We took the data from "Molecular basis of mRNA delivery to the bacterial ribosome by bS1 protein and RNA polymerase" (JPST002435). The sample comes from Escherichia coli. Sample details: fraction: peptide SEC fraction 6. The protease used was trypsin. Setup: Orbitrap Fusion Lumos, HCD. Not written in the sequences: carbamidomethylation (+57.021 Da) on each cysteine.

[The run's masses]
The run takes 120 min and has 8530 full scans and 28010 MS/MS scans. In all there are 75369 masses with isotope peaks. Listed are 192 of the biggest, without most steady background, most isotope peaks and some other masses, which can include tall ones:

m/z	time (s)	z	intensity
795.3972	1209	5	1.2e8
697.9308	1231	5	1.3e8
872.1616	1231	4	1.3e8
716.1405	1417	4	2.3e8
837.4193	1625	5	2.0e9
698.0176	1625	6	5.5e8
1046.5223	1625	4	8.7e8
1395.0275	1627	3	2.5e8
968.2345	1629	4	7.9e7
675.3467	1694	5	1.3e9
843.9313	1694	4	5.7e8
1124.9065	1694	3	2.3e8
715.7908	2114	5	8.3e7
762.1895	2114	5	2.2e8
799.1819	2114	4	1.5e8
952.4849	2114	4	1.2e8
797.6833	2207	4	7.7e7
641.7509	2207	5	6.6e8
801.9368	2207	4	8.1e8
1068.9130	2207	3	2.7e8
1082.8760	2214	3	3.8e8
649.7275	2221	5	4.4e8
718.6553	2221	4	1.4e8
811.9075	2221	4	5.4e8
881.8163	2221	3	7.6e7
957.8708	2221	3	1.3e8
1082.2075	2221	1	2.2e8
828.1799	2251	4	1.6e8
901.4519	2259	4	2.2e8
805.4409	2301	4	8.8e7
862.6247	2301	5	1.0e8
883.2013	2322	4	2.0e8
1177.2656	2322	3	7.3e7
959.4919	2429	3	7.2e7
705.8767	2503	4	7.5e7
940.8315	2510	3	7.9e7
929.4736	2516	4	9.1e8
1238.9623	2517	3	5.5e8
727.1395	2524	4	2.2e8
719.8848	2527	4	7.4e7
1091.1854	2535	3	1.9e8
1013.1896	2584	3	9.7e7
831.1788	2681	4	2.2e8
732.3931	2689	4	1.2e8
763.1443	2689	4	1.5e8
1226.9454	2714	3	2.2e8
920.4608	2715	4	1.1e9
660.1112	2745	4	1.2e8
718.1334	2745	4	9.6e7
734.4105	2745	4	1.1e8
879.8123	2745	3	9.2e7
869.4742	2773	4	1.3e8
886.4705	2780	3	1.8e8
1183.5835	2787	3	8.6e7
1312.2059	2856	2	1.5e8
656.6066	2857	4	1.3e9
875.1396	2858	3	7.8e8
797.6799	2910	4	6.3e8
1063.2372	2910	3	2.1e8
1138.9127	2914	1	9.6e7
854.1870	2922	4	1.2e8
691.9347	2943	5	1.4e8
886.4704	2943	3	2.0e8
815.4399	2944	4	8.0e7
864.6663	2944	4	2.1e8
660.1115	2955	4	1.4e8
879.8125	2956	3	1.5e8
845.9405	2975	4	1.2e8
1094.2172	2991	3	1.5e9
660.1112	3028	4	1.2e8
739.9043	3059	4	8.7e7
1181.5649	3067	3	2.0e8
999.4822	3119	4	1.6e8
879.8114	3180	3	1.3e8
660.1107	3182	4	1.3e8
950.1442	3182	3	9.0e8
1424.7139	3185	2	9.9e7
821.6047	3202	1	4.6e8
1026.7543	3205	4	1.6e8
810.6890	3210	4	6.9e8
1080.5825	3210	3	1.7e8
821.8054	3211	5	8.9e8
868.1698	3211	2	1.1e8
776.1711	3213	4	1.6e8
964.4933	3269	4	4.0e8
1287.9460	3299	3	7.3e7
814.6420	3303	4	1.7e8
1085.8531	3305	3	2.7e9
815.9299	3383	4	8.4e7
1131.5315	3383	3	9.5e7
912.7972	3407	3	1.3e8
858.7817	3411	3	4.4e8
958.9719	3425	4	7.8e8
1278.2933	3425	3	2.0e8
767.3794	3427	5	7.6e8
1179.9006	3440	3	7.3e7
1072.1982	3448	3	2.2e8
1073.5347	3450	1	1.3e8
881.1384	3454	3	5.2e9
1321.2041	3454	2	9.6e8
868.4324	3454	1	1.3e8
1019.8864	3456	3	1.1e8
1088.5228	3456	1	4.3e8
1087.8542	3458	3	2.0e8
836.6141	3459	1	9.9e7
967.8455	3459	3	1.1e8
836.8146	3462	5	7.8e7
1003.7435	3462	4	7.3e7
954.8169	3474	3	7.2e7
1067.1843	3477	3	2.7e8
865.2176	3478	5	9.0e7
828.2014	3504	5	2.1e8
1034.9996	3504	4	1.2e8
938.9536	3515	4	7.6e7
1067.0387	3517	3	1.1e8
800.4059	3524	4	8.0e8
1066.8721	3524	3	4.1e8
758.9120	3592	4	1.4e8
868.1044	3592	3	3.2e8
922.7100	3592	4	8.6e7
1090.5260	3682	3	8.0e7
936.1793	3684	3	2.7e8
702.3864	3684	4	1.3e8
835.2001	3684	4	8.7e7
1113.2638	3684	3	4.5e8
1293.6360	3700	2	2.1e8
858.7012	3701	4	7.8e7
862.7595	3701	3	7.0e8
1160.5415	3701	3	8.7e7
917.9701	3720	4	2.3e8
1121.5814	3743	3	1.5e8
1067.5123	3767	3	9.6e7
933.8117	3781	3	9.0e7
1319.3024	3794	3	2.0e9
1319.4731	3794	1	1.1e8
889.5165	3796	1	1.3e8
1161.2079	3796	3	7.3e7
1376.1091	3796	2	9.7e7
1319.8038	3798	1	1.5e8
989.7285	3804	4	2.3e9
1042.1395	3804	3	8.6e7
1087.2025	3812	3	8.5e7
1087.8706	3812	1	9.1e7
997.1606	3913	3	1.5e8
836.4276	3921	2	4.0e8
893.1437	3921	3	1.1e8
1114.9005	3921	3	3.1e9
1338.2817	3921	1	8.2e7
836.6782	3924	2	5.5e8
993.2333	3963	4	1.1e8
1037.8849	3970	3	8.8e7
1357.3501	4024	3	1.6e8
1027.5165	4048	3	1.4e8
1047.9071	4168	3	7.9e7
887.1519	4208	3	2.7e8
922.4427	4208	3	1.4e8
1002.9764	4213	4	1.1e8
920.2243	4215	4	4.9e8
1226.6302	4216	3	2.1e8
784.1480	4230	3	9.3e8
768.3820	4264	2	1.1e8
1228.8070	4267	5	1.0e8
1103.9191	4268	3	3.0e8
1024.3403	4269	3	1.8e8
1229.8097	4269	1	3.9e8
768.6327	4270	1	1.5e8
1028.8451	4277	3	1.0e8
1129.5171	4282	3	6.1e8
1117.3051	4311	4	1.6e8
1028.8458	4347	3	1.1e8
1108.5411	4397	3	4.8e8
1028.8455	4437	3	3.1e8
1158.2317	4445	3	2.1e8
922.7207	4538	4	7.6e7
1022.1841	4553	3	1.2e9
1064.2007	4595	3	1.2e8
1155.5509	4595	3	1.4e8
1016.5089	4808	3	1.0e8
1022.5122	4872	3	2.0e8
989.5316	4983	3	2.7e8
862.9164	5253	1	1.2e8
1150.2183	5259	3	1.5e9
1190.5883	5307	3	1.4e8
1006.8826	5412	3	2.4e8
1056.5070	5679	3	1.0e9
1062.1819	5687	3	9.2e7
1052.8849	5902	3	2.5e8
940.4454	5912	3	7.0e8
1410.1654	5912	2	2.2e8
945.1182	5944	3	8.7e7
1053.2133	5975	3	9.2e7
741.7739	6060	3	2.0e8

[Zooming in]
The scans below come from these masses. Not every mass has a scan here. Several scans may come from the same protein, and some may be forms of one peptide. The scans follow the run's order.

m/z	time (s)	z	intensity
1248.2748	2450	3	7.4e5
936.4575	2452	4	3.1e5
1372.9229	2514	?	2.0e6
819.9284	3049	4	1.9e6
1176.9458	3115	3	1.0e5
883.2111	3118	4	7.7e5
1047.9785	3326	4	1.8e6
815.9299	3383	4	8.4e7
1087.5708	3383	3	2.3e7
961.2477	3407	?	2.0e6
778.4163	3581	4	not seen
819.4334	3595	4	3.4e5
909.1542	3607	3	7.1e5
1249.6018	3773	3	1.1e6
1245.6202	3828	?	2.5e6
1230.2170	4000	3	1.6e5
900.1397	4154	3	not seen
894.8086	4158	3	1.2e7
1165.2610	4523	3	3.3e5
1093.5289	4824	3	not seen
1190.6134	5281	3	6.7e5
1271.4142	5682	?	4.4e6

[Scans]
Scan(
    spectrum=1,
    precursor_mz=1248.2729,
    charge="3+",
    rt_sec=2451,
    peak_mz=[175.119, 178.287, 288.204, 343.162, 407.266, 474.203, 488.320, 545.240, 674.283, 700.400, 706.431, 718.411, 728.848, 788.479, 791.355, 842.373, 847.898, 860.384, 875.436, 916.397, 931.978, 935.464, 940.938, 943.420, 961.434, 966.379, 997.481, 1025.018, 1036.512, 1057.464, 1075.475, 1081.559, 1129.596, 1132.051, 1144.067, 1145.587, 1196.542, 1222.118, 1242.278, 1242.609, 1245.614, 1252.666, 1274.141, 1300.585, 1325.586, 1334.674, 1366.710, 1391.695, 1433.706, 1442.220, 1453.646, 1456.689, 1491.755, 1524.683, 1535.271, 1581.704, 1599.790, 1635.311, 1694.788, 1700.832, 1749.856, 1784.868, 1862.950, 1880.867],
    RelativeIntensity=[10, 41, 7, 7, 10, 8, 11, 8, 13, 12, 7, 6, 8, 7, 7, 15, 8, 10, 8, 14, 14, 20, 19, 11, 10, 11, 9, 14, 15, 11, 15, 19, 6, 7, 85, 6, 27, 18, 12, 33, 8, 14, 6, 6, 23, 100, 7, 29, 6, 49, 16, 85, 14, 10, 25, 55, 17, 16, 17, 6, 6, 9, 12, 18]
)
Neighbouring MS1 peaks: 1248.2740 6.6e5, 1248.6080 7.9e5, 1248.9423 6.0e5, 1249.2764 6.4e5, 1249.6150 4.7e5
Peptide matches: {"AAAEMAESVTNPQRPPVIWIGAQECTGCTESLLR": "high, 99%"}
Source protein: Hydrogenase-2 small chain (hybO, P69743)
Annotated peaks:
- 175.12: y1 +R
- 288.20: y2 +L
- 488.32: y4 +SL
- 718.41: y6 +TE
- 935.46: y8 +GC
- 1036.51: y9 +T
- 1196.54: y10 +C
- 1325.59: y11 +E
- 1453.65: y12 +Q
- 1524.68: y13 +A
- 1581.70: y14 +G
- 791.36: y14++
- 1694.79: y15 +I
- 847.90: y15++
- 1880.87: y16 +W
- 940.94: y16++
- 997.48: y17++ +I
- 1144.07: y20++ +PPV
- 1222.12: y21++ +R
- 1334.67: y23++ +PQ
- 1391.70: y24++ +N
- 1442.22: y25++ +T
- 1491.76: y26++ +V
- 1535.27: y27++ +S
- 1599.79: y28++ +E
- 1635.31: y29++ +A
- 1700.83: y30++ +M
- 343.16: b4
- 474.20: b5 +M
- 545.24: b6 +A
- 674.28: b7 +E
- 860.38: b9 +SV
- 961.43: b10 +T
- 1075.48: b11 +N
- 1300.59: b13 +PQ
- 1456.69: b14 +R
- 728.85: b14++
- 1749.86: b17 +PPV
- 875.44: b17++
- 1862.95: b18 +I
- 931.98: b18++
- 1025.02: b19++ +W
- 1081.56: b20++ +I
- 1145.59: b22++ +GA
- 1274.14: b24++ +QE
- 700.40: y6-H2O
- 1433.71: y25-NH3++
- 842.37: b9-H2O
- 943.42: b10-H2O
- 1057.46: b11-H2O
- 1242.28: p-H2O+++
- 1242.61: p-NH3+++
- 407.27: int(PPVI)
- 706.43: int(PPVIWI)

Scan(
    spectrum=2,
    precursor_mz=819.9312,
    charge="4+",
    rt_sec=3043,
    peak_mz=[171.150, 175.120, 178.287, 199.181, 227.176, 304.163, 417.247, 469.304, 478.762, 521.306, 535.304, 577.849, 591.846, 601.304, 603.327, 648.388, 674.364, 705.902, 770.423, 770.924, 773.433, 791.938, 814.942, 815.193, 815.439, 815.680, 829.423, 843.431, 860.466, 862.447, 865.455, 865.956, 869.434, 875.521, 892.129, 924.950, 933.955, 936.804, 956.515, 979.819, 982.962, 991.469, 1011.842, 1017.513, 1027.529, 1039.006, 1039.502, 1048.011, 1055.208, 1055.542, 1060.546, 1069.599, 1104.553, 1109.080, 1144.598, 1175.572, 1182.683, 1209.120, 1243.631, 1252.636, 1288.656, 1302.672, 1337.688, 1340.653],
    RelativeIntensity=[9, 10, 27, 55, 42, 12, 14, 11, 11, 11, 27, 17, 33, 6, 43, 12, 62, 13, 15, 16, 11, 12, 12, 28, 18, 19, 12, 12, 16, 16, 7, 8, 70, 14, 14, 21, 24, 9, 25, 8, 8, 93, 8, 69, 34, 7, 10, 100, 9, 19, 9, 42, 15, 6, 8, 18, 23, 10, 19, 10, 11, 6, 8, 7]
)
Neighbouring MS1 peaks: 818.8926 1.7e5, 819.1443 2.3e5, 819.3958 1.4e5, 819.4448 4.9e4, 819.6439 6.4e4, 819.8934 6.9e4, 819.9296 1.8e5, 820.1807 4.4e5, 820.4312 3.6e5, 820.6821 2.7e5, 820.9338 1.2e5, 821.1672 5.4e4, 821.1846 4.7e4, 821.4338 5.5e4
Peptide matches: {"LLLEKPDM(ox)LLLDEPTNHLDAESVAWLER": "high, 99%"}
Source protein: Energy-dependent translational throttle protein EttA (ettA, P0A9W4)
Annotated peaks:
- 175.12: y1 +R
- 304.16: y2 +E
- 417.25: y3 +L
- 603.33: y4 +W
- 674.36: y5 +A
- 773.43: y6 +V
- 860.47: y7 +S
- 1060.55: y9 +AE
- 1175.57: y10 +D
- 1288.66: y11 +L
- 869.43: y15++
- 933.96: y16++ +E
- 991.47: y17++ +D
- 1048.01: y18++ +L
- 1104.55: y19++ +L
- 1340.65: y23++
- 936.80: y24+++ +K
- 979.82: y25+++ +E
- 1017.51: y26+++ +L
- 1055.21: y27+++ +L
- 227.18: b2 +LL
- 469.30: b4 +LE
- 956.52: b8
- 478.76: b8++
- 1069.60: b9 +L
- 535.30: b9++
- 1182.68: b10 +L
- 591.85: b10++
- 648.39: b11++ +L
- 705.90: b12++ +D
- 770.42: b13++ +E
- 1109.08: b19++
- 1144.60: b20++ +A
- 1209.12: b21++ +E
- 1252.64: b22++ +S
- 1337.69: b24++ +VA
- 892.13: b24+++
- 843.43: y7-NH3
- 924.95: y16-H2O++
- 982.96: y17-NH3++
- 1039.01: y18-H2O++
- 1039.50: y18-NH3++
- 1243.63: b22-H2O++
- 199.18: a2
- 815.68: p-NH3++++
- 770.92: b13++ iso1
- 1055.54: y27+++ iso1

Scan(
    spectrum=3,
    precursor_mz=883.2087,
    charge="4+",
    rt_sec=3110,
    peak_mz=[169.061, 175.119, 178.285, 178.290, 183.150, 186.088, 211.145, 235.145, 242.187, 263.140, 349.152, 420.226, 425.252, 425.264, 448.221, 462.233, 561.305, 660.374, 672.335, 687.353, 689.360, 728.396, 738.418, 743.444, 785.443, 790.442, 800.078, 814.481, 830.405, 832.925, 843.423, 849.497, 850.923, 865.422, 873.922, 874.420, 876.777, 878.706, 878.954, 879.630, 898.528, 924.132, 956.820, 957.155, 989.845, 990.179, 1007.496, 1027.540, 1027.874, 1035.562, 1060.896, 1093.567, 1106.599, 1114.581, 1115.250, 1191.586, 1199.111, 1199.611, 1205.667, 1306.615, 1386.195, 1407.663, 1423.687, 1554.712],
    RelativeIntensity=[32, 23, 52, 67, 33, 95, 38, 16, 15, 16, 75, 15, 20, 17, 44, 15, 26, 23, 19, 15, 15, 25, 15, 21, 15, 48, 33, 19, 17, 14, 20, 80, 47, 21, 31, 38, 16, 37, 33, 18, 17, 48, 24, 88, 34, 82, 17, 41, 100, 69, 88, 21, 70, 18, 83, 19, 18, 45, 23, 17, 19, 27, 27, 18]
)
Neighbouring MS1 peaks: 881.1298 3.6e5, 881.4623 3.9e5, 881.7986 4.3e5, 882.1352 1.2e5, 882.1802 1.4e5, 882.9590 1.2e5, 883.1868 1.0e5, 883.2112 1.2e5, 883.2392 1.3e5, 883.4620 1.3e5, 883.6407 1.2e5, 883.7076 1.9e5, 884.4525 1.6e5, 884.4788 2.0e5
Peptide matches: {"GQYVLVVDGSIPLKDN(deam)GIYCMVAGEPIVDHIR isolated at M+1": "low, 60%", "GQYVLVVDGSIPLKDNGIYCMVAGEPIVDHIR isolated at M+2": "very low, 30%"}
Source protein: Hydrogenase-2 small chain (hybO, P69743)
Annotated peaks, taking the likeliest candidate:
- 175.12: y1 +R
- 425.26: y3 +HI
- 849.50: y7
- 425.25: y7++
- 1035.56: y9 +GE
- 1106.60: y10 +A
- 1205.67: y11 +V
- 830.41: y14++ +YCM
- 1199.61: y21++
- 800.08: y21+++
- 924.13: y25+++
- 957.16: y26+++ +V
- 990.18: y27+++ +V
- 1027.87: y28+++ +L
- 1060.90: y29+++ +V
- 1115.25: y30+++ +Y
- 186.09: b2 +GQ
- 349.15: b3 +Y
- 448.22: b4 +V
- 561.31: b5 +L
- 660.37: b6 +V
- 169.06: b2-NH3
- 1114.58: b11-NH3
- 420.23: a4
- 878.71: p-NH3++++
- 183.15: int(IP-CO)
- 211.15: int(IP)
- 235.15: int(YV-CO)
- 242.19: int(LK)
- 263.14: int(YV)
- 878.95: p-NH3++++ iso1

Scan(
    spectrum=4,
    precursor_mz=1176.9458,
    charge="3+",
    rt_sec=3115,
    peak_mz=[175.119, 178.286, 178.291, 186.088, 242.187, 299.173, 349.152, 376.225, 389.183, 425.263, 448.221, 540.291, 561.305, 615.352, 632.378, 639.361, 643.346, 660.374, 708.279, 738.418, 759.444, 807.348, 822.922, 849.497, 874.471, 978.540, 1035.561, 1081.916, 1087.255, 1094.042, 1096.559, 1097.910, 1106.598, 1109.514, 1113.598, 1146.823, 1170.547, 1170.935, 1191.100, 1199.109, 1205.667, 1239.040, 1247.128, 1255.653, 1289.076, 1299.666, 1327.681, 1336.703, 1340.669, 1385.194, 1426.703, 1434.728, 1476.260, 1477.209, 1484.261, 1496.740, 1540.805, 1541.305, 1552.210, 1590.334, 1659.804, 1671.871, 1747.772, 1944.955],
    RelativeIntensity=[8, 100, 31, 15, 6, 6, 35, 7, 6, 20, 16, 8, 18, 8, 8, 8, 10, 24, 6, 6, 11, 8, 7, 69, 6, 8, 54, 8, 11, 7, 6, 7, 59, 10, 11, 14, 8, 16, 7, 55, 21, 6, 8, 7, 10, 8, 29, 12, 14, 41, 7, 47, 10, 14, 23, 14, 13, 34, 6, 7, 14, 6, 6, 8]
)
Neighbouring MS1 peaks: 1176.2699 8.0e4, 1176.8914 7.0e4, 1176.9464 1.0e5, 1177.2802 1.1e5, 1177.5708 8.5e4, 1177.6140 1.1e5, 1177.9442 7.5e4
Peptide matches: {"GQYVLVVDGSIPLKDNGIYCMVAGEPIVDHIR isolated at M+1": "high, 99%"}
Source protein: Hydrogenase-2 small chain (hybO, P69743)
Annotated peaks:
- 175.12: y1 +R
- 425.26: y3 +HI
- 540.29: y4 +D
- 639.36: y5 +V
- 849.50: y7 +PI
- 978.54: y8 +E
- 1035.56: y9 +G
- 1106.60: y10 +A
- 1205.67: y11 +V
- 1336.70: y12 +M
- 1496.74: y13 +C
- 1659.80: y14 +Y
- 1094.04: y19++
- 1199.11: y21++ +PL
- 1255.65: y22++ +I
- 1327.68: y24++ +GS
- 1385.19: y25++ +D
- 1434.73: y26++ +V
- 1484.26: y27++ +V
- 1540.81: y28++ +L
- 1590.33: y29++ +V
- 1671.87: y30++ +Y
- 186.09: b2 +GQ
- 349.15: b3 +Y
- 448.22: b4 +V
- 561.31: b5 +L
- 660.37: b6 +V
- 759.44: b7 +V
- 874.47: b8 +D
- 1096.56: b20++
- 1247.13: b23++ +MVA
- 643.35: b6-NH3
- 1113.60: b11-H2O
- 632.38: a6
- 1170.94: p-NH3+++
- 242.19: int(LK)
- 376.23: int(YVL)
- 1541.31: y28++ iso1

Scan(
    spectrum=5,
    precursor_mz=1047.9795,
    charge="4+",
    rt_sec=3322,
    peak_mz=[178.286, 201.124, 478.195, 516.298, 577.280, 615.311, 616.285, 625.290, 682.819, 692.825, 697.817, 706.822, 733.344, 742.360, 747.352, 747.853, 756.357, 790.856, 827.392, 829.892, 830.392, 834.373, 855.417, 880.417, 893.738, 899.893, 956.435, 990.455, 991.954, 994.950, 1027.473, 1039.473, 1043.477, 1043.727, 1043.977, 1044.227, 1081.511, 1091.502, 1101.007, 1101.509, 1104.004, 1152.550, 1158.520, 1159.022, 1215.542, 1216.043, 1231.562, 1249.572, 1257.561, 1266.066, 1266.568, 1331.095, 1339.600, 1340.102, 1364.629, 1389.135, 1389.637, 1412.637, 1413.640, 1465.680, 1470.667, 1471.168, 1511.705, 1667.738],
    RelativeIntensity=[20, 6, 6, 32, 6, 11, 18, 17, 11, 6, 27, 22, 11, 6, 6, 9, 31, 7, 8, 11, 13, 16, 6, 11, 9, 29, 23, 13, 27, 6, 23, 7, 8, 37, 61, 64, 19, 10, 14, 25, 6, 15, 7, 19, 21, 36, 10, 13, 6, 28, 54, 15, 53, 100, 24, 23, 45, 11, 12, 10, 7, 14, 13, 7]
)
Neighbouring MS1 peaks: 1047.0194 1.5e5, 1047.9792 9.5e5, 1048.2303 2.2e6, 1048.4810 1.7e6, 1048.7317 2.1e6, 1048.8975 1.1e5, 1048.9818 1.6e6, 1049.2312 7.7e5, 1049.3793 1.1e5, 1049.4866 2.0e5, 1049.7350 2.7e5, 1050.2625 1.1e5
Peptide matches: {"VTGDKNPDYTGTYVFTNDFAALMSDTPDAPESHDPLMR": "high, 99%"}
Source protein: Galactose-1-phosphate uridylyltransferase (galT, P09148)
Annotated peaks:
- 516.30: y4
- 855.42: y7 +SHD
- 1081.51: y9 +PE
- 1152.55: y10 +A
- 1364.63: y12 +PD
- 682.82: y12++
- 1465.68: y13 +T
- 733.34: y13++
- 790.86: y14++ +D
- 1667.74: y15 +S
- 834.37: y15++
- 899.89: y16++ +M
- 956.44: y17++ +L
- 991.95: y18++ +A
- 1027.47: y19++ +A
- 1101.01: y20++ +F
- 1158.52: y21++ +D
- 1215.54: y22++ +N
- 1266.07: y23++ +T
- 1339.60: y24++ +F
- 1389.14: y25++ +V
- 1470.67: y26++ +Y
- 201.12: b2 +VT
- 615.31: b6
- 827.39: b8 +PD
- 990.46: b9 +Y
- 1091.50: b10 +T
- 1249.57: b12 +GT
- 625.29: b12++
- 1412.64: b13 +Y
- 706.82: b13++
- 1511.71: b14 +V
- 756.36: b14++
- 829.89: b15++ +F
- 880.42: b16++ +T
- 994.95: b18++ +ND
- 1104.00: b20++ +FA
- 1257.56: b35+++
- 1331.10: y24-NH3++
- 1231.56: b12-H2O
- 616.29: b12-H2O++
- 697.82: b13-H2O++
- 747.35: b14-H2O++
- 1043.48: p-H2O++++
- 1043.73: p-NH3++++
- 478.20: int(FTND)
- 747.85: b14-H2O++ iso1
- 830.39: b15++ iso1
- 1043.98: p-NH3++++ iso1
- 1044.23: p-NH3++++ iso2
- 1101.51: y20++ iso1
- 1159.02: y21++ iso1
- 1216.04: y22++ iso1
- 1266.57: y23++ iso1
- 1340.10: y24++ iso1
- 1389.64: y25++ iso1
- 1413.64: b13 iso1
- 1471.17: y26++ iso1

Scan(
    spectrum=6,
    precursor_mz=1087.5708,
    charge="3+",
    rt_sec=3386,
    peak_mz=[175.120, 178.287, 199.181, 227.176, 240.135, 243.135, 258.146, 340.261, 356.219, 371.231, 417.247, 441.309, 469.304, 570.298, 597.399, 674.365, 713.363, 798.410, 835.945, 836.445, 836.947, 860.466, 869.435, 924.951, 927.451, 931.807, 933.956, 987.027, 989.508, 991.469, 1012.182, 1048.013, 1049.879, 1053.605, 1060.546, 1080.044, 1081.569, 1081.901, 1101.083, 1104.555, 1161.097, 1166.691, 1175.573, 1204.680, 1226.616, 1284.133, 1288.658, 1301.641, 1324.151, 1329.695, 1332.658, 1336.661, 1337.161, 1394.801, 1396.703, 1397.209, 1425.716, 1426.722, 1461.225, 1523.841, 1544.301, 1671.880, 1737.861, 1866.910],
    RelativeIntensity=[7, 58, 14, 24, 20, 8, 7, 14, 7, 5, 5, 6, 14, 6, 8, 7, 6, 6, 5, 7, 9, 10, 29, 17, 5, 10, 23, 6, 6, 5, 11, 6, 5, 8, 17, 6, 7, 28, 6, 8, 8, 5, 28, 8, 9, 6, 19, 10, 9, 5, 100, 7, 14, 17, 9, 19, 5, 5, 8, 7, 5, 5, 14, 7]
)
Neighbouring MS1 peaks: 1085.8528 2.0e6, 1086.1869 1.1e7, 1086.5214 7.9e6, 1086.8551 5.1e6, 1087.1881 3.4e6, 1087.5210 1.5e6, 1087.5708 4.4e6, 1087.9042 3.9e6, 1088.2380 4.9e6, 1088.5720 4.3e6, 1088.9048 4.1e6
Relative to scan 2, the neutral mass is about 16.01 Da lighter. Recurring here: that scan's y9, y10, y11, y15++, y16++, y17++, y18++ and y19++. Shifted by that mass, divided by the ion's charge: scan 2's b9 to 1053.61, b10 to 1166.69, b19++ to 1101.08, b24++ to 1329.70, y23++ to 1332.66.
Peptide matches: {"LLLEKPDMLLLDEPTNHLDAESVAWLER": "high, 99%"}
Source protein: Energy-dependent translational throttle protein EttA (ettA, P0A9W4)
Annotated peaks:
- 175.12: y1 +R
- 417.25: y3 +LE
- 674.37: y5 +AW
- 860.47: y7 +SV
- 989.51: y8 +E
- 1060.55: y9 +A
- 1175.57: y10 +D
- 1288.66: y11 +L
- 1425.72: y12 +H
- 713.36: y12++
- 1737.86: y15 +PTN
- 869.44: y15++
- 1866.91: y16 +E
- 933.96: y16++
- 991.47: y17++ +D
- 1048.01: y18++ +L
- 1104.56: y19++ +L
- 1161.10: y20++ +L
- 1226.62: y21++ +M
- 1284.13: y22++ +D
- 1332.66: y23++ +P
- 1396.70: y24++ +K
- 1461.23: y25++ +E
- 1012.18: y26+++ +L
- 1049.88: y27+++ +L
- 227.18: b2 +LL
- 340.26: b3 +L
- 469.30: b4 +E
- 597.40: b5 +K
- 1053.61: b9
- 1166.69: b10 +L
- 1394.80: b12 +LD
- 1523.84: b13 +E
- 987.03: b17++
- 1101.08: b19++ +LD
- 1329.70: b24++
- 924.95: y16-H2O++
- 1324.15: y23-NH3++
- 199.18: a2
- 441.31: a4
- 1081.57: p-H2O+++
- 1081.90: p-NH3+++
- 240.14: int(EK-H2O)
- 243.14: int(LE)
- 258.15: int(EK)
- 356.22: int(LLE)
- 371.23: int(LEK)
- 570.30: int(PDMLL)
- 1397.21: y24++ iso1
- 1426.72: y12 iso1

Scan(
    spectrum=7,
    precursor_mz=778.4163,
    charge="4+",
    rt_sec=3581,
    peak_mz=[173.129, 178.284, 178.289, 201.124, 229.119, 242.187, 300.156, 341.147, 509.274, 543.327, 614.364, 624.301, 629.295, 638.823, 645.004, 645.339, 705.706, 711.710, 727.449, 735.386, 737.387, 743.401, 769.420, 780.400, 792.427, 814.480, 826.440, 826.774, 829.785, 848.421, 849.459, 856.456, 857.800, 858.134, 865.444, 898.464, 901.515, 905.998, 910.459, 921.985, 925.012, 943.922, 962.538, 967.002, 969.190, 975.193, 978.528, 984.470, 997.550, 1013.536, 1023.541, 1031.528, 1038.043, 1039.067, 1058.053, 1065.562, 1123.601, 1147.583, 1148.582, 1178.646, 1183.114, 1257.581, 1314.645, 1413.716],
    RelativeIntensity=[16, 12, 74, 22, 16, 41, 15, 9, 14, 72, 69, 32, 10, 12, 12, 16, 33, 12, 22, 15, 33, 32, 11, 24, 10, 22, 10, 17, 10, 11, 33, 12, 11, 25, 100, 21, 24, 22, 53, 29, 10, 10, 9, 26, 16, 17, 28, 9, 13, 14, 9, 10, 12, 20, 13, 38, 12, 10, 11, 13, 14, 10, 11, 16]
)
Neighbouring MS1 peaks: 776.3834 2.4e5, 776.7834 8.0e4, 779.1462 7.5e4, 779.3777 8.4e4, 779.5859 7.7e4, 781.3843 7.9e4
Peptide matches: {"EVALGENGIIEGAKPGTVLIDMSSIAPLASR isolated at M+2": "fairly high, 85%", "anything else": "very low, 15%"}
Source protein: 2-hydroxy-3-oxopropionate reductase (garR, P0ABQ2)
Annotated peaks:
- 543.33: y5
- 614.36: y6 +A
- 727.45: y7 +I
- 814.48: y8 +S
- 901.52: y9 +S
- 1147.58: y11 +DM
- 229.12: b2 +EV
- 300.16: b3 +A
- 925.01: b19++
- 1039.07: b21++ +ID
- 865.44: b9-H2O
- 978.53: b10-H2O
- 1183.11: b24-NH3++
- 201.12: a2
- 1148.58: y11 iso1

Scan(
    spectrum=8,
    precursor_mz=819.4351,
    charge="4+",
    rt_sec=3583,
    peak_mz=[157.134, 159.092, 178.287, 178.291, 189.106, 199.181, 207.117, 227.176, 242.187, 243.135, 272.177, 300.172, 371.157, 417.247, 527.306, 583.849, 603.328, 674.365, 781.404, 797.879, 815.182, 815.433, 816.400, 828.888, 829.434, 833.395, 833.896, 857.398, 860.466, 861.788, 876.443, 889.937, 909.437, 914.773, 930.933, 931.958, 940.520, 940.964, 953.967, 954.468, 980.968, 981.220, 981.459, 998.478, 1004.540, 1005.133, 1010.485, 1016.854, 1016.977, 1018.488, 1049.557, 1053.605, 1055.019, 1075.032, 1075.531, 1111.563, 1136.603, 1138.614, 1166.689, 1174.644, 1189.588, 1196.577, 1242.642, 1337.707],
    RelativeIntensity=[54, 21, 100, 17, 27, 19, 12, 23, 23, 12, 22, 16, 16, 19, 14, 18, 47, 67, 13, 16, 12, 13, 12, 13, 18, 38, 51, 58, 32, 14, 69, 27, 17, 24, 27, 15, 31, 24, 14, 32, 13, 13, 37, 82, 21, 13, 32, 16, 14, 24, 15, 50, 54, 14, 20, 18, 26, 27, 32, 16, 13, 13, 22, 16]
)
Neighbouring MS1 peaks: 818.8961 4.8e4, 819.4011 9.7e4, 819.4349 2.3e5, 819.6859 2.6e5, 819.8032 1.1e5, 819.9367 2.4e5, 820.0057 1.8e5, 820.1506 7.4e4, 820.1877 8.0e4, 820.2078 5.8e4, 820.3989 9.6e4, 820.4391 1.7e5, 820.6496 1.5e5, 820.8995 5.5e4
Peptide matches: {"LLLEKPDMLLLDEPTNHLDAE(me)SVAWLER": "very low, 35%", "anything else": "medium, 65%"}
Source protein: Energy-dependent translational throttle protein EttA (ettA, P0A9W4), if the peptide is right
Annotated peaks:
- 417.25: y3 +LER
- 603.33: y4 +W
- 674.37: y5 +A
- 860.47: y7 +SV
- 1189.59: y10 +DAE(me)
- 876.44: y15++
- 940.96: y16++ +E
- 998.48: y17++ +D
- 1055.02: y18++ +L
- 1111.56: y19++ +L
- 1016.85: y26+++
- 227.18: b2 +LL
- 940.52: b8
- 1053.61: b9 +L
- 527.31: b9++
- 1166.69: b10 +L
- 583.85: b10++
- 1136.60: b20++
- 931.96: y16-H2O++
- 1242.64: b22-H2O++
- 199.18: a2
- 815.18: p-NH3++++
- 243.14: int(LE)
- 272.18: int(WL-CO)
- 300.17: int(WL)
- 159.09: imm(W)
- 815.43: p-NH3++++ iso1

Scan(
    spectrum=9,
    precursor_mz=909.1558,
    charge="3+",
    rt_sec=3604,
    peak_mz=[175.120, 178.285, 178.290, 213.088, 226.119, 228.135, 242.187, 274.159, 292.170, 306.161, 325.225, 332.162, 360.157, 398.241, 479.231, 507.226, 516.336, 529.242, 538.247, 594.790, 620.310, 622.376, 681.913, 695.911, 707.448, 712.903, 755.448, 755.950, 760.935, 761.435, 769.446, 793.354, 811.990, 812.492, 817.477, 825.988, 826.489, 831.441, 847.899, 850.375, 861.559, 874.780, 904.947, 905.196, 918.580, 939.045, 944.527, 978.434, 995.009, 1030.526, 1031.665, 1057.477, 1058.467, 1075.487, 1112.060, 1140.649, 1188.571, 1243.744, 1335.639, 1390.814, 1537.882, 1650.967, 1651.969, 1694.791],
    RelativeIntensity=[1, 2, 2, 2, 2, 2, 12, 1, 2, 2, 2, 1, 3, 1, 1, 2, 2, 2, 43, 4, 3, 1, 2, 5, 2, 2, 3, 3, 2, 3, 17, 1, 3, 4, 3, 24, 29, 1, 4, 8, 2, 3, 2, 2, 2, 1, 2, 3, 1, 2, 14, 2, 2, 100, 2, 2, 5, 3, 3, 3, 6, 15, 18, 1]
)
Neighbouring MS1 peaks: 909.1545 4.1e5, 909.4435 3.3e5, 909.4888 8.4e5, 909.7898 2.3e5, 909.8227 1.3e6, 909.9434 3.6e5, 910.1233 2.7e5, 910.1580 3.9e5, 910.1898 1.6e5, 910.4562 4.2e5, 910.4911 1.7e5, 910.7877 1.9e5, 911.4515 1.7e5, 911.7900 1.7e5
Peptide matches: {"KPVPVLNIGLPDFFIPQGTQEEMR": "high, 99%"}
Source protein: 1-deoxy-D-xylulose-5-phosphate synthase (dxs, Q8XE76)
Annotated peaks:
- 175.12: y1 +R
- 306.16: y2 +M
- 793.35: y6
- 850.38: y7 +G
- 978.43: y8 +Q
- 1075.49: y9 +P
- 538.25: y9++
- 1188.57: y10 +I
- 594.79: y10++
- 1335.64: y11 +F
- 1694.79: y14 +PDF
- 847.90: y14++
- 325.23: b3 +KPV
- 861.56: b8
- 918.58: b9 +G
- 1031.67: b10 +L
- 516.34: b10++
- 1243.74: b12 +PD
- 622.38: b12++
- 1390.81: b13 +F
- 695.91: b13++
- 1537.88: b14 +F
- 769.45: b14++
- 1650.97: b15 +I
- 825.99: b15++
- 1057.48: y9-H2O
- 1058.47: y9-NH3
- 529.24: y9-H2O++
- 760.94: b14-NH3++
- 817.48: b15-NH3++
- 213.09: int(PD)
- 226.12: int(PQ)
- 228.14: int(LN)
- 360.16: int(PDF)
- 398.24: int(LNIG)
- 507.23: int(PDFF)
- 620.31: int(PDFFI)
- 761.44: b14-NH3++ iso1
- 826.49: b15++ iso1
- 1651.97: b15 iso1

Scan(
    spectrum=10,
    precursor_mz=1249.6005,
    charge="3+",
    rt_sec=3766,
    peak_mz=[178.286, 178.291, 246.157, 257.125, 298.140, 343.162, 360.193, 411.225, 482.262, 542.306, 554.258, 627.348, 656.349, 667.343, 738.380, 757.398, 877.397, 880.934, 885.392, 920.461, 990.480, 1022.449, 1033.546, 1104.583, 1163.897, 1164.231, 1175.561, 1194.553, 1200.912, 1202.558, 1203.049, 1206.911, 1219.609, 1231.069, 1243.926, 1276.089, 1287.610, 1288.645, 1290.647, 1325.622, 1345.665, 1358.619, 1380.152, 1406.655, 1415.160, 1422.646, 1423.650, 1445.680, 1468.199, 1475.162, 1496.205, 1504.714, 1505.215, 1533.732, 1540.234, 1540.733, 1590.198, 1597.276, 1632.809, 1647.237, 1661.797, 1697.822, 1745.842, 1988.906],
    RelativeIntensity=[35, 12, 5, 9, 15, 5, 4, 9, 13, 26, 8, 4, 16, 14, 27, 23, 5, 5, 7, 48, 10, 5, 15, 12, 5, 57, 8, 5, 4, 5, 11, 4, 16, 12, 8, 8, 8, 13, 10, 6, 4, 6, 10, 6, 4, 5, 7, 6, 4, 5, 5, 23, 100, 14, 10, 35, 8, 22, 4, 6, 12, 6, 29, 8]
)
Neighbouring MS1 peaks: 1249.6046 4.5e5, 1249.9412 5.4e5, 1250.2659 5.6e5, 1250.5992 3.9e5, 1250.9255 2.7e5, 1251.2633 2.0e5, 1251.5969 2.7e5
Peptide matches: {"AGQPAELAPVYVYLASQ(deam)ESSYVTAEVHGVCGGEHLG": "medium, 70%", "anything else": "very low, 30%"}
Source protein: Uncharacterized oxidoreductase YghA (yghA, P0AG85), if the peptide is right
Annotated peaks:
- 885.39: y9
- 1022.45: y10 +H
- 1422.65: y14
- 1194.55: y23++
- 1276.09: y24++ +Y
- 1325.62: y25++ +V
- 1505.22: y28++ +PVY
- 1540.73: y29++ +A
- 1597.28: y30++ +L
- 1661.80: y31++ +E
- 1745.84: y33++ +PA
- 1164.23: y33+++
- 1206.91: y34+++ +Q
- 257.13: b3 +AGQ
- 554.26: b6 +PAE
- 667.34: b7 +L
- 738.38: b8 +A
- 877.40: y17-H2O++
- 1496.21: y28-H2O++
- 1243.93: p-NH3+++
- 298.14: int(PAE)
- 360.19: int(PVY)
- 411.23: int(PAEL)
- 482.26: int(PAELA)
- 1423.65: y14 iso1

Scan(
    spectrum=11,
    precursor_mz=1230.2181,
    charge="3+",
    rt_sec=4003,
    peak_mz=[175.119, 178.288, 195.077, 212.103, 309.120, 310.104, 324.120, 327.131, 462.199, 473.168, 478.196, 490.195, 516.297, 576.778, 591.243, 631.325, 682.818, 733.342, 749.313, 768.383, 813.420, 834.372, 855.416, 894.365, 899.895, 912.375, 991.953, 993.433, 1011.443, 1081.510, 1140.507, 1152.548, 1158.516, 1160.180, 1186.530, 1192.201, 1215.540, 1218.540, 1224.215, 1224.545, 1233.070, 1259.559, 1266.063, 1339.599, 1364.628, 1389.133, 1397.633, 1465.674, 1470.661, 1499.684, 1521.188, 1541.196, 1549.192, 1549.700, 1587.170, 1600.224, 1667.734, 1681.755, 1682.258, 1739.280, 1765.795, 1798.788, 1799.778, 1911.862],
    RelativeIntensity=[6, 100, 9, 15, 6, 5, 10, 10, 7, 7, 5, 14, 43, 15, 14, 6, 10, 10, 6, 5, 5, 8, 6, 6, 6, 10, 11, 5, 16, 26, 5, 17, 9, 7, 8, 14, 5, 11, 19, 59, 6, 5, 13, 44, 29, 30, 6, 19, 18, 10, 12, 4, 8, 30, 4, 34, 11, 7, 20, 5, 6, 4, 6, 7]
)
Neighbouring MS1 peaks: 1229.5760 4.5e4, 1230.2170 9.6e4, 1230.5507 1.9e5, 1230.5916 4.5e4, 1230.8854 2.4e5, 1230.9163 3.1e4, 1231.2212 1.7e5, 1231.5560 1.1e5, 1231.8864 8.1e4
Against scan 5, the neutral mass is about 500.26 Da lighter. Recurring here: that scan's y15++, y16++, y18++, y22++, y23++, y24++, y25++ and y26++. Moved by the same mass: scan 5's b8 to 327.13 (b3 here), b9 to 490.20 (b4 here), b10 to 591.24 (b5 here), b12 to 749.31 (b7 here), b13 to 912.38 (b8 here).
Peptide matches: {"NPDYTGTYVFTNDFAALMSDTPDAPESHDPLMR": "high, 99%"}
Source protein: Galactose-1-phosphate uridylyltransferase (galT, P09148)
Annotated peaks:
- 175.12: y1 +R
- 516.30: y4 +PLM
- 631.33: y5 +D
- 768.38: y6 +H
- 855.42: y7 +S
- 1081.51: y9 +PE
- 1152.55: y10 +A
- 576.78: y10++
- 1364.63: y12 +PD
- 682.82: y12++
- 1465.67: y13 +T
- 733.34: y13++
- 1667.73: y15 +SD
- 834.37: y15++
- 1798.79: y16 +M
- 899.90: y16++
- 1911.86: y17 +L
- 991.95: y18++ +A
- 1215.54: y22++
- 1266.06: y23++ +T
- 1339.60: y24++ +F
- 1389.13: y25++ +V
- 1470.66: y26++ +Y
- 1521.19: y27++ +T
- 1549.70: y28++ +G
- 1600.22: y29++ +T
- 1681.76: y30++ +Y
- 1739.28: y31++ +D
- 1192.20: y32+++ +P
- 212.10: b2 +NP
- 327.13: b3 +D
- 490.20: b4 +Y
- 591.24: b5 +T
- 749.31: b7 +GT
- 912.38: b8 +Y
- 1011.44: b9 +V
- 1158.52: b10 +F
- 1259.56: b11 +T
- 1587.17: b29++
- 1541.20: y28-NH3++
- 195.08: b2-NH3
- 309.12: b3-H2O
- 310.10: b3-NH3
- 473.17: b4-NH3
- 894.37: b8-H2O
- 993.43: b9-H2O
- 1140.51: b10-H2O
- 462.20: a4
- 1224.22: p-H2O+++
- 1224.55: p-NH3+++
- 478.20: int(FTND)
- 1682.26: y30++ iso1
- 1799.78: y16 iso1

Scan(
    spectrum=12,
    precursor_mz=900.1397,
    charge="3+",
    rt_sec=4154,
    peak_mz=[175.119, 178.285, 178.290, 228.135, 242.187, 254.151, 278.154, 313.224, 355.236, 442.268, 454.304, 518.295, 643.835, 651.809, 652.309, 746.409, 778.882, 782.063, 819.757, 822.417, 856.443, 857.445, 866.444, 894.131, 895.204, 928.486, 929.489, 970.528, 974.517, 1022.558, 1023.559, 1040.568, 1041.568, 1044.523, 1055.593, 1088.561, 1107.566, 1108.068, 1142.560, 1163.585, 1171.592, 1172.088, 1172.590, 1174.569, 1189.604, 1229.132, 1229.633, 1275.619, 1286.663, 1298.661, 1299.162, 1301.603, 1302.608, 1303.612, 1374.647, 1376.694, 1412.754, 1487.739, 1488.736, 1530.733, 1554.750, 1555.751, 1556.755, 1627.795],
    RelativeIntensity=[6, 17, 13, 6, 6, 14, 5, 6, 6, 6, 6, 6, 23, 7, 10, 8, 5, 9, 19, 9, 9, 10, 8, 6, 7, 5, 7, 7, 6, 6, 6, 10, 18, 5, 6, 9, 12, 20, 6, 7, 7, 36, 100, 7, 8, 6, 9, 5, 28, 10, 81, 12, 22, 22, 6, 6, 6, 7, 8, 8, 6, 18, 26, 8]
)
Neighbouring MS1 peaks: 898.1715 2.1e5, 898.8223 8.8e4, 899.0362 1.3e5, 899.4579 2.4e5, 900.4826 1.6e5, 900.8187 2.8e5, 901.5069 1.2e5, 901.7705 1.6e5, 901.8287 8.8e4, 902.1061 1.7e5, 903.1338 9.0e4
Peptide matches: {"LLQVGGNM(ox)LLLDEPTNDLDIETLR": "fairly high, 90%"}
Source protein: Energy-dependent translational throttle protein EttA (ettA, P0A9W4)
Annotated peaks:
- 175.12: y1 +R
- 518.30: y4 +ETL
- 746.41: y6 +DI
- 974.52: y8 +DL
- 1088.56: y9 +N
- 1189.60: y10 +T
- 1286.66: y11 +P
- 643.84: y11++
- 1530.73: y13 +DE
- 822.42: y14++ +L
- 1172.59: y21++
- 782.06: y21+++
- 355.24: b3 +LLQ
- 454.30: b4 +V
- 1055.59: b10
- 1412.75: b13 +LDE
- 1171.59: y10-H2O
- 1163.59: y21-H2O++
- 894.13: p-H2O+++

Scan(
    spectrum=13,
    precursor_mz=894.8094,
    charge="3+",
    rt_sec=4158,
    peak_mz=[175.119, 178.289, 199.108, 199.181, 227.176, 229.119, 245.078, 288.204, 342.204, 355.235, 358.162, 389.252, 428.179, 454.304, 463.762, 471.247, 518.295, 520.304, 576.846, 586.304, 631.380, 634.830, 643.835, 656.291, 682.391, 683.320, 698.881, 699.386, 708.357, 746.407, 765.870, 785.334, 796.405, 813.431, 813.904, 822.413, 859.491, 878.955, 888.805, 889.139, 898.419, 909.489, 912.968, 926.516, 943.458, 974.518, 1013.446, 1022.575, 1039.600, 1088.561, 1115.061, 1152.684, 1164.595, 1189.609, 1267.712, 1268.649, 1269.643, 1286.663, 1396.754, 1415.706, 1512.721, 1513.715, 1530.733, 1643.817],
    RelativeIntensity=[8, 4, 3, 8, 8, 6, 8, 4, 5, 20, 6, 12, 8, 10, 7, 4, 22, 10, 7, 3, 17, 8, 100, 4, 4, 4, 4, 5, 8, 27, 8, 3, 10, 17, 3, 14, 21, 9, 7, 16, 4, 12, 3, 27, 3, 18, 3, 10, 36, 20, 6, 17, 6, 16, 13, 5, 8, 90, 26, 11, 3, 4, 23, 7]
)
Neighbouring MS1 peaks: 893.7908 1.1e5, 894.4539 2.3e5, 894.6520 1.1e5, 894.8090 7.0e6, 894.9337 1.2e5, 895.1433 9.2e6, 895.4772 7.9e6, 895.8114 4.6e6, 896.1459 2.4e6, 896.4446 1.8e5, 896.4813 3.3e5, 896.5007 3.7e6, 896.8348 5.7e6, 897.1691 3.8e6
Relative to scan 12, the neutral mass is about 15.99 Da lighter. Recurring here: scan 12's y6, y8, y9, y10, y11, y11++, y13 and y14++. Moved by the same mass, divided by the ion's charge: scan 12's b10 to 1039.60, b13 to 1396.75, y21++ to 1164.60.
Peptide matches: {"LLQVGGNMLLLDEPTNDLDIETLR": "high, 99%"}
Source protein: Energy-dependent translational throttle protein EttA (ettA, P0A9W4)
Annotated peaks:
- 175.12: y1 +R
- 288.20: y2 +L
- 389.25: y3 +T
- 518.30: y4 +E
- 631.38: y5 +I
- 746.41: y6 +D
- 859.49: y7 +L
- 974.52: y8 +D
- 1088.56: y9 +N
- 1189.61: y10 +T
- 1286.66: y11 +P
- 643.84: y11++
- 1415.71: y12 +E
- 708.36: y12++
- 1530.73: y13 +D
- 765.87: y13++
- 1643.82: y14 +L
- 822.41: y14++
- 878.96: y15++ +L
- 1115.06: y20++
- 1164.60: y21++ +V
- 227.18: b2 +LL
- 355.24: b3 +Q
- 454.30: b4 +V
- 682.39: b7 +GGN
- 813.43: b8 +M
- 926.52: b9 +L
- 1039.60: b10 +L
- 1152.68: b11 +L
- 1267.71: b12 +D
- 1396.75: b13 +E
- 586.30: y10-H2O++
- 1268.65: y11-H2O
- 1269.64: y11-NH3
- 634.83: y11-H2O++
- 1512.72: y13-H2O
- 1513.72: y13-NH3
- 813.90: y14-NH3++
- 796.41: b8-NH3
- 909.49: b9-NH3
- 1022.58: b10-NH3
- 199.18: a2
- 888.81: p-H2O+++
- 889.14: p-NH3+++
- 199.11: int(PT)
- 229.12: int(LD)
- 245.08: int(DE)
- 342.20: int(LLD)
- 358.16: int(LDE)
- 428.18: int(PTND)
- 471.25: int(LLDE)
- 656.29: int(PTNDLD)

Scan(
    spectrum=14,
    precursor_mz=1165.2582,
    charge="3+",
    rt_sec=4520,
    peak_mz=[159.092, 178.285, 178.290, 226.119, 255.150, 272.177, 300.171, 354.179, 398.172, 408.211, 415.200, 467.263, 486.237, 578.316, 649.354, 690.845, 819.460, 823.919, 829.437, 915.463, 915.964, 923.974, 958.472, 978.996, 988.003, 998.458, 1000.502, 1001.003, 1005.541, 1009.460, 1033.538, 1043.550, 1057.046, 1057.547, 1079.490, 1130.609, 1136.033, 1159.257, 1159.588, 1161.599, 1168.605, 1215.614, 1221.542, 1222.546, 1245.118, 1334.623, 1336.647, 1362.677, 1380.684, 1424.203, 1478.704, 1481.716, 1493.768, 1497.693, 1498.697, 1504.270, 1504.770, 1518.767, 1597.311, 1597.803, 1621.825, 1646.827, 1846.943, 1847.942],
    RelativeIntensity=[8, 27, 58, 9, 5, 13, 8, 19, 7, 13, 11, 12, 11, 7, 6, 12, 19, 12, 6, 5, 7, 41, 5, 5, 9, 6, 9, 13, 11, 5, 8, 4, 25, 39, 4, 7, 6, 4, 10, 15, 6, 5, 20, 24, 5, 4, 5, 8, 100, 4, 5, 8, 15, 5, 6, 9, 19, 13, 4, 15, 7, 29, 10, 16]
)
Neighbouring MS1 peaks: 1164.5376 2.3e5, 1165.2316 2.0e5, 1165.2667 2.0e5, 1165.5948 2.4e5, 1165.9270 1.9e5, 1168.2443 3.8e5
Peptide matches: {"WLDAPFIDKEFGVQPQQLPDYWGLAGISSSK isolated at M+1": "fairly high, 90%"}
Source protein: Flap endonuclease Xni (xni, Q8X6R9)
Annotated peaks:
- 408.21: y4
- 578.32: y6 +GI
- 649.35: y7 +A
- 819.46: y9 +GL
- 1005.54: y10 +W
- 1168.61: y11 +Y
- 1380.68: y13 +PD
- 690.85: y13++
- 1493.77: y14 +L
- 1621.83: y15 +Q
- 1846.94: y17 +PQ
- 923.97: y17++
- 988.00: y18++ +Q
- 1504.27: y27++
- 1597.31: y29++ +DA
- 300.17: b2 +WL
- 415.20: b3 +D
- 486.24: b4 +A
- 958.47: b8
- 1215.61: b10 +KE
- 1362.68: b11 +F
- 1518.77: b13 +GV
- 1646.83: b14 +Q
- 823.92: b14++
- 1000.50: b17++ +PQQ
- 1057.05: b18++ +L
- 915.46: y17-NH3++
- 979.00: y18-H2O++
- 272.18: a2
- 1159.26: p-NH3+++
- 226.12: int(QP)
- 354.18: int(QPQ)
- 467.26: int(PQQL)
- 159.09: imm(W)
- 915.96: y17-NH3++ iso1
- 1001.00: b17++ iso1
- 1057.55: b18++ iso1
- 1159.59: p-NH3+++ iso1
- 1504.77: y27++ iso1
- 1597.80: y29++ iso1
- 1847.94: y17 iso1

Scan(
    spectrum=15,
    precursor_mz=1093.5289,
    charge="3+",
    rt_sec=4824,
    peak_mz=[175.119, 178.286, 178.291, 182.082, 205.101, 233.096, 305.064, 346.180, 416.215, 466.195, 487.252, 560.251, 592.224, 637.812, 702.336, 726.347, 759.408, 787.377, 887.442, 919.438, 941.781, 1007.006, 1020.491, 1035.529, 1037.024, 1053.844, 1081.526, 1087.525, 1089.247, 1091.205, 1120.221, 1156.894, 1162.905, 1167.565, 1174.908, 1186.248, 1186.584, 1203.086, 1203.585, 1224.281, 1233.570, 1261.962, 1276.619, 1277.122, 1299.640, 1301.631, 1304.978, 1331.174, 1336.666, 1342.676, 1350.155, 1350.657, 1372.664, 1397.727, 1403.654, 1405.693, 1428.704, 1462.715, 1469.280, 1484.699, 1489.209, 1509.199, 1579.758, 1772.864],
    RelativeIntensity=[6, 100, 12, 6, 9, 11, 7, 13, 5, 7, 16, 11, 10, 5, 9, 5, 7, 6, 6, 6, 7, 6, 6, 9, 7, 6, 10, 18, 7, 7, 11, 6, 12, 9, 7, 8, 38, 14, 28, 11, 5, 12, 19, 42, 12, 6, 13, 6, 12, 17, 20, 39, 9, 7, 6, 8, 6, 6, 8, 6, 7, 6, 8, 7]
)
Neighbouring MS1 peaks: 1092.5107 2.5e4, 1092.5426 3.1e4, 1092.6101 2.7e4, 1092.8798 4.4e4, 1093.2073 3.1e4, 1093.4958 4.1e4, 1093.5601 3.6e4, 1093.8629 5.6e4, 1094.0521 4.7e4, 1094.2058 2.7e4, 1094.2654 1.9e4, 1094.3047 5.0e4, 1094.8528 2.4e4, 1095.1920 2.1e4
Peptide matches: {"LSTNYFFADFWLGETIANGPFVHYPNEK isolated at M+1": "fairly high, 90%"}
Source protein: Ribosomal protein S12 methylthiotransferase accessory factor YcaO (ycaO, P75838)
Annotated peaks:
- 487.25: y4
- 787.38: y6 +HY
- 1301.63: y11
- 1372.66: y12 +A
- 1772.86: y16
- 1167.57: y20++
- 1203.09: y21++ +A
- 1276.62: y22++ +F
- 1350.16: y23++ +F
- 416.22: b4
- 726.35: b6 +YF
- 1087.53: p-NH3+++
- 1203.59: y21++ iso1
- 1277.12: y22++ iso1
- 1350.66: y23++ iso1

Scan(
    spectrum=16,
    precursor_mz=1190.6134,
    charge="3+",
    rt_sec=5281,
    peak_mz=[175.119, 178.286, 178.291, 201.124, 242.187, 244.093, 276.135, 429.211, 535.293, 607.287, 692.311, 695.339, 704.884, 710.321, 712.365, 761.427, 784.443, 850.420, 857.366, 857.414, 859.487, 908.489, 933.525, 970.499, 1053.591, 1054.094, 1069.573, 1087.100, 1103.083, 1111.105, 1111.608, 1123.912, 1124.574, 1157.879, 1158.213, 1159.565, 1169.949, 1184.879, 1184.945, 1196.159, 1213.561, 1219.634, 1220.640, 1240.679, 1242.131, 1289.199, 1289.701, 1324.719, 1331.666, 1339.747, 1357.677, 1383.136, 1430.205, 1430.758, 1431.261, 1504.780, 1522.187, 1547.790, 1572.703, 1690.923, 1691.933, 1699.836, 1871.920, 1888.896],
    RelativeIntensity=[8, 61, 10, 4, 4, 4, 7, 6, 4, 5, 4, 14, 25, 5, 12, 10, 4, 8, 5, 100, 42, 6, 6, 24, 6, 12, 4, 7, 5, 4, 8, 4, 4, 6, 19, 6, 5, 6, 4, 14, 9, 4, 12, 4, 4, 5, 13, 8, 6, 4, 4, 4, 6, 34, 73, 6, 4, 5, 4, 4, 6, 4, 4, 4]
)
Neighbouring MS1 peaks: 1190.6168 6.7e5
Peptide matches: {"SLFQSM(ox)PDAWGIDQLFPVLPLEGLDQVPERR": "fairly high, 90%"}
Source protein: Biosynthetic arginine decarboxylase (speA, Q8XCX9)
Annotated peaks:
- 175.12: y1 +R
- 784.44: y6
- 1069.57: y9 +GLD
- 535.29: y9++
- 704.88: y12++ +PLE
- 761.43: y13++ +L
- 859.49: y15++ +PV
- 1053.59: y18++ +QLF
- 1111.11: y19++ +D
- 1196.16: y21++ +GI
- 1289.20: y22++ +W
- 1324.72: y23++ +A
- 1430.76: y25++ +PD
- 1547.79: y27++ +SM(ox)
- 1123.91: y29+++ +FQ
- 201.12: b2 +SL
- 710.32: b6
- 692.31: b6-H2O
- 1184.95: p-NH3+++
- 1054.09: y18++ iso1
- 1111.61: y19++ iso1
- 1289.70: y22++ iso1
- 1431.26: y25++ iso1

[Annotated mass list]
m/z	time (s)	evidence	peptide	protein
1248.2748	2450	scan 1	AAAEMAESVTNPQRPPVIWIGAQECTGCTESLLR	hybO
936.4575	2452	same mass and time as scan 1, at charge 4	AAAEMAESVTNPQRPPVIWIGAQECTGCTESLLR	hybO
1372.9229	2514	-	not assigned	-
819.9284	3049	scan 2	LLLEKPDM(ox)LLLDEPTNHLDAESVAWLER	ettA
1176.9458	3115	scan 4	GQYVLVVDGSIPLKDNGIYCMVAGEPIVDHIR isolated at M+1	hybO
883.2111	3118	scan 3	GQYVLVVDGSIPLKDN(deam)GIYCMVAGEPIVDHIR isolated at M+1 (uncertain)	hybO
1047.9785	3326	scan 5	VTGDKNPDYTGTYVFTNDFAALMSDTPDAPESHDPLMR	galT
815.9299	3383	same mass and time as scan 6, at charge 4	LLLEKPDMLLLDEPTNHLDAESVAWLER	ettA
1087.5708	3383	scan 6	LLLEKPDMLLLDEPTNHLDAESVAWLER	ettA
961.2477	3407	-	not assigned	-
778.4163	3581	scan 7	EVALGENGIIEGAKPGTVLIDMSSIAPLASR isolated at M+2	garR
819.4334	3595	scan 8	LLLEKPDMLLLDEPTNHLDAE(me)SVAWLER (only a guess)	ettA, if the peptide is right
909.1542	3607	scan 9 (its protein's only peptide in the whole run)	KPVPVLNIGLPDFFIPQGTQEEMR	dxs (rests on one peptide)
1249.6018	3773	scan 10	AGQPAELAPVYVYLASQ(deam)ESSYVTAEVHGVCGGEHLG (uncertain)	yghA, if the peptide is right
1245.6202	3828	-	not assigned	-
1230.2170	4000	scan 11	NPDYTGTYVFTNDFAALMSDTPDAPESHDPLMR	galT
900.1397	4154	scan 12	LLQVGGNM(ox)LLLDEPTNDLDIETLR	ettA
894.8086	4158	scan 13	LLQVGGNMLLLDEPTNDLDIETLR	ettA
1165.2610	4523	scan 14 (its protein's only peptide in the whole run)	WLDAPFIDKEFGVQPQQLPDYWGLAGISSSK isolated at M+1	xni (rests on one peptide)
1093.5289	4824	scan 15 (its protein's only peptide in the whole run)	LSTNYFFADFWLGETIANGPFVHYPNEK isolated at M+1	ycaO (rests on one peptide)
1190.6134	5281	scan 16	SLFQSM(ox)PDAWGIDQLFPVLPLEGLDQVPERR	speA
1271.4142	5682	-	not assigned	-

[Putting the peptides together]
- Scans 1, 3 and 4: 2 peptides of Hydrogenase-2 small chain (hybO, P69743). These scans cover residues 35-68 and 111-142 of its 372 residues.
- Scans 2, 6, 12 and 13: 2 peptides of Energy-dependent translational throttle protein EttA (ettA, P0A9W4). These scans cover residues 176-203 and 458-481 of its 555 residues. Scan 8 may belong here too.
- Scans 5 and 11: 2 peptides of Galactose-1-phosphate uridylyltransferase (galT, P09148). These scans cover residues 61-98 of its 348 residues.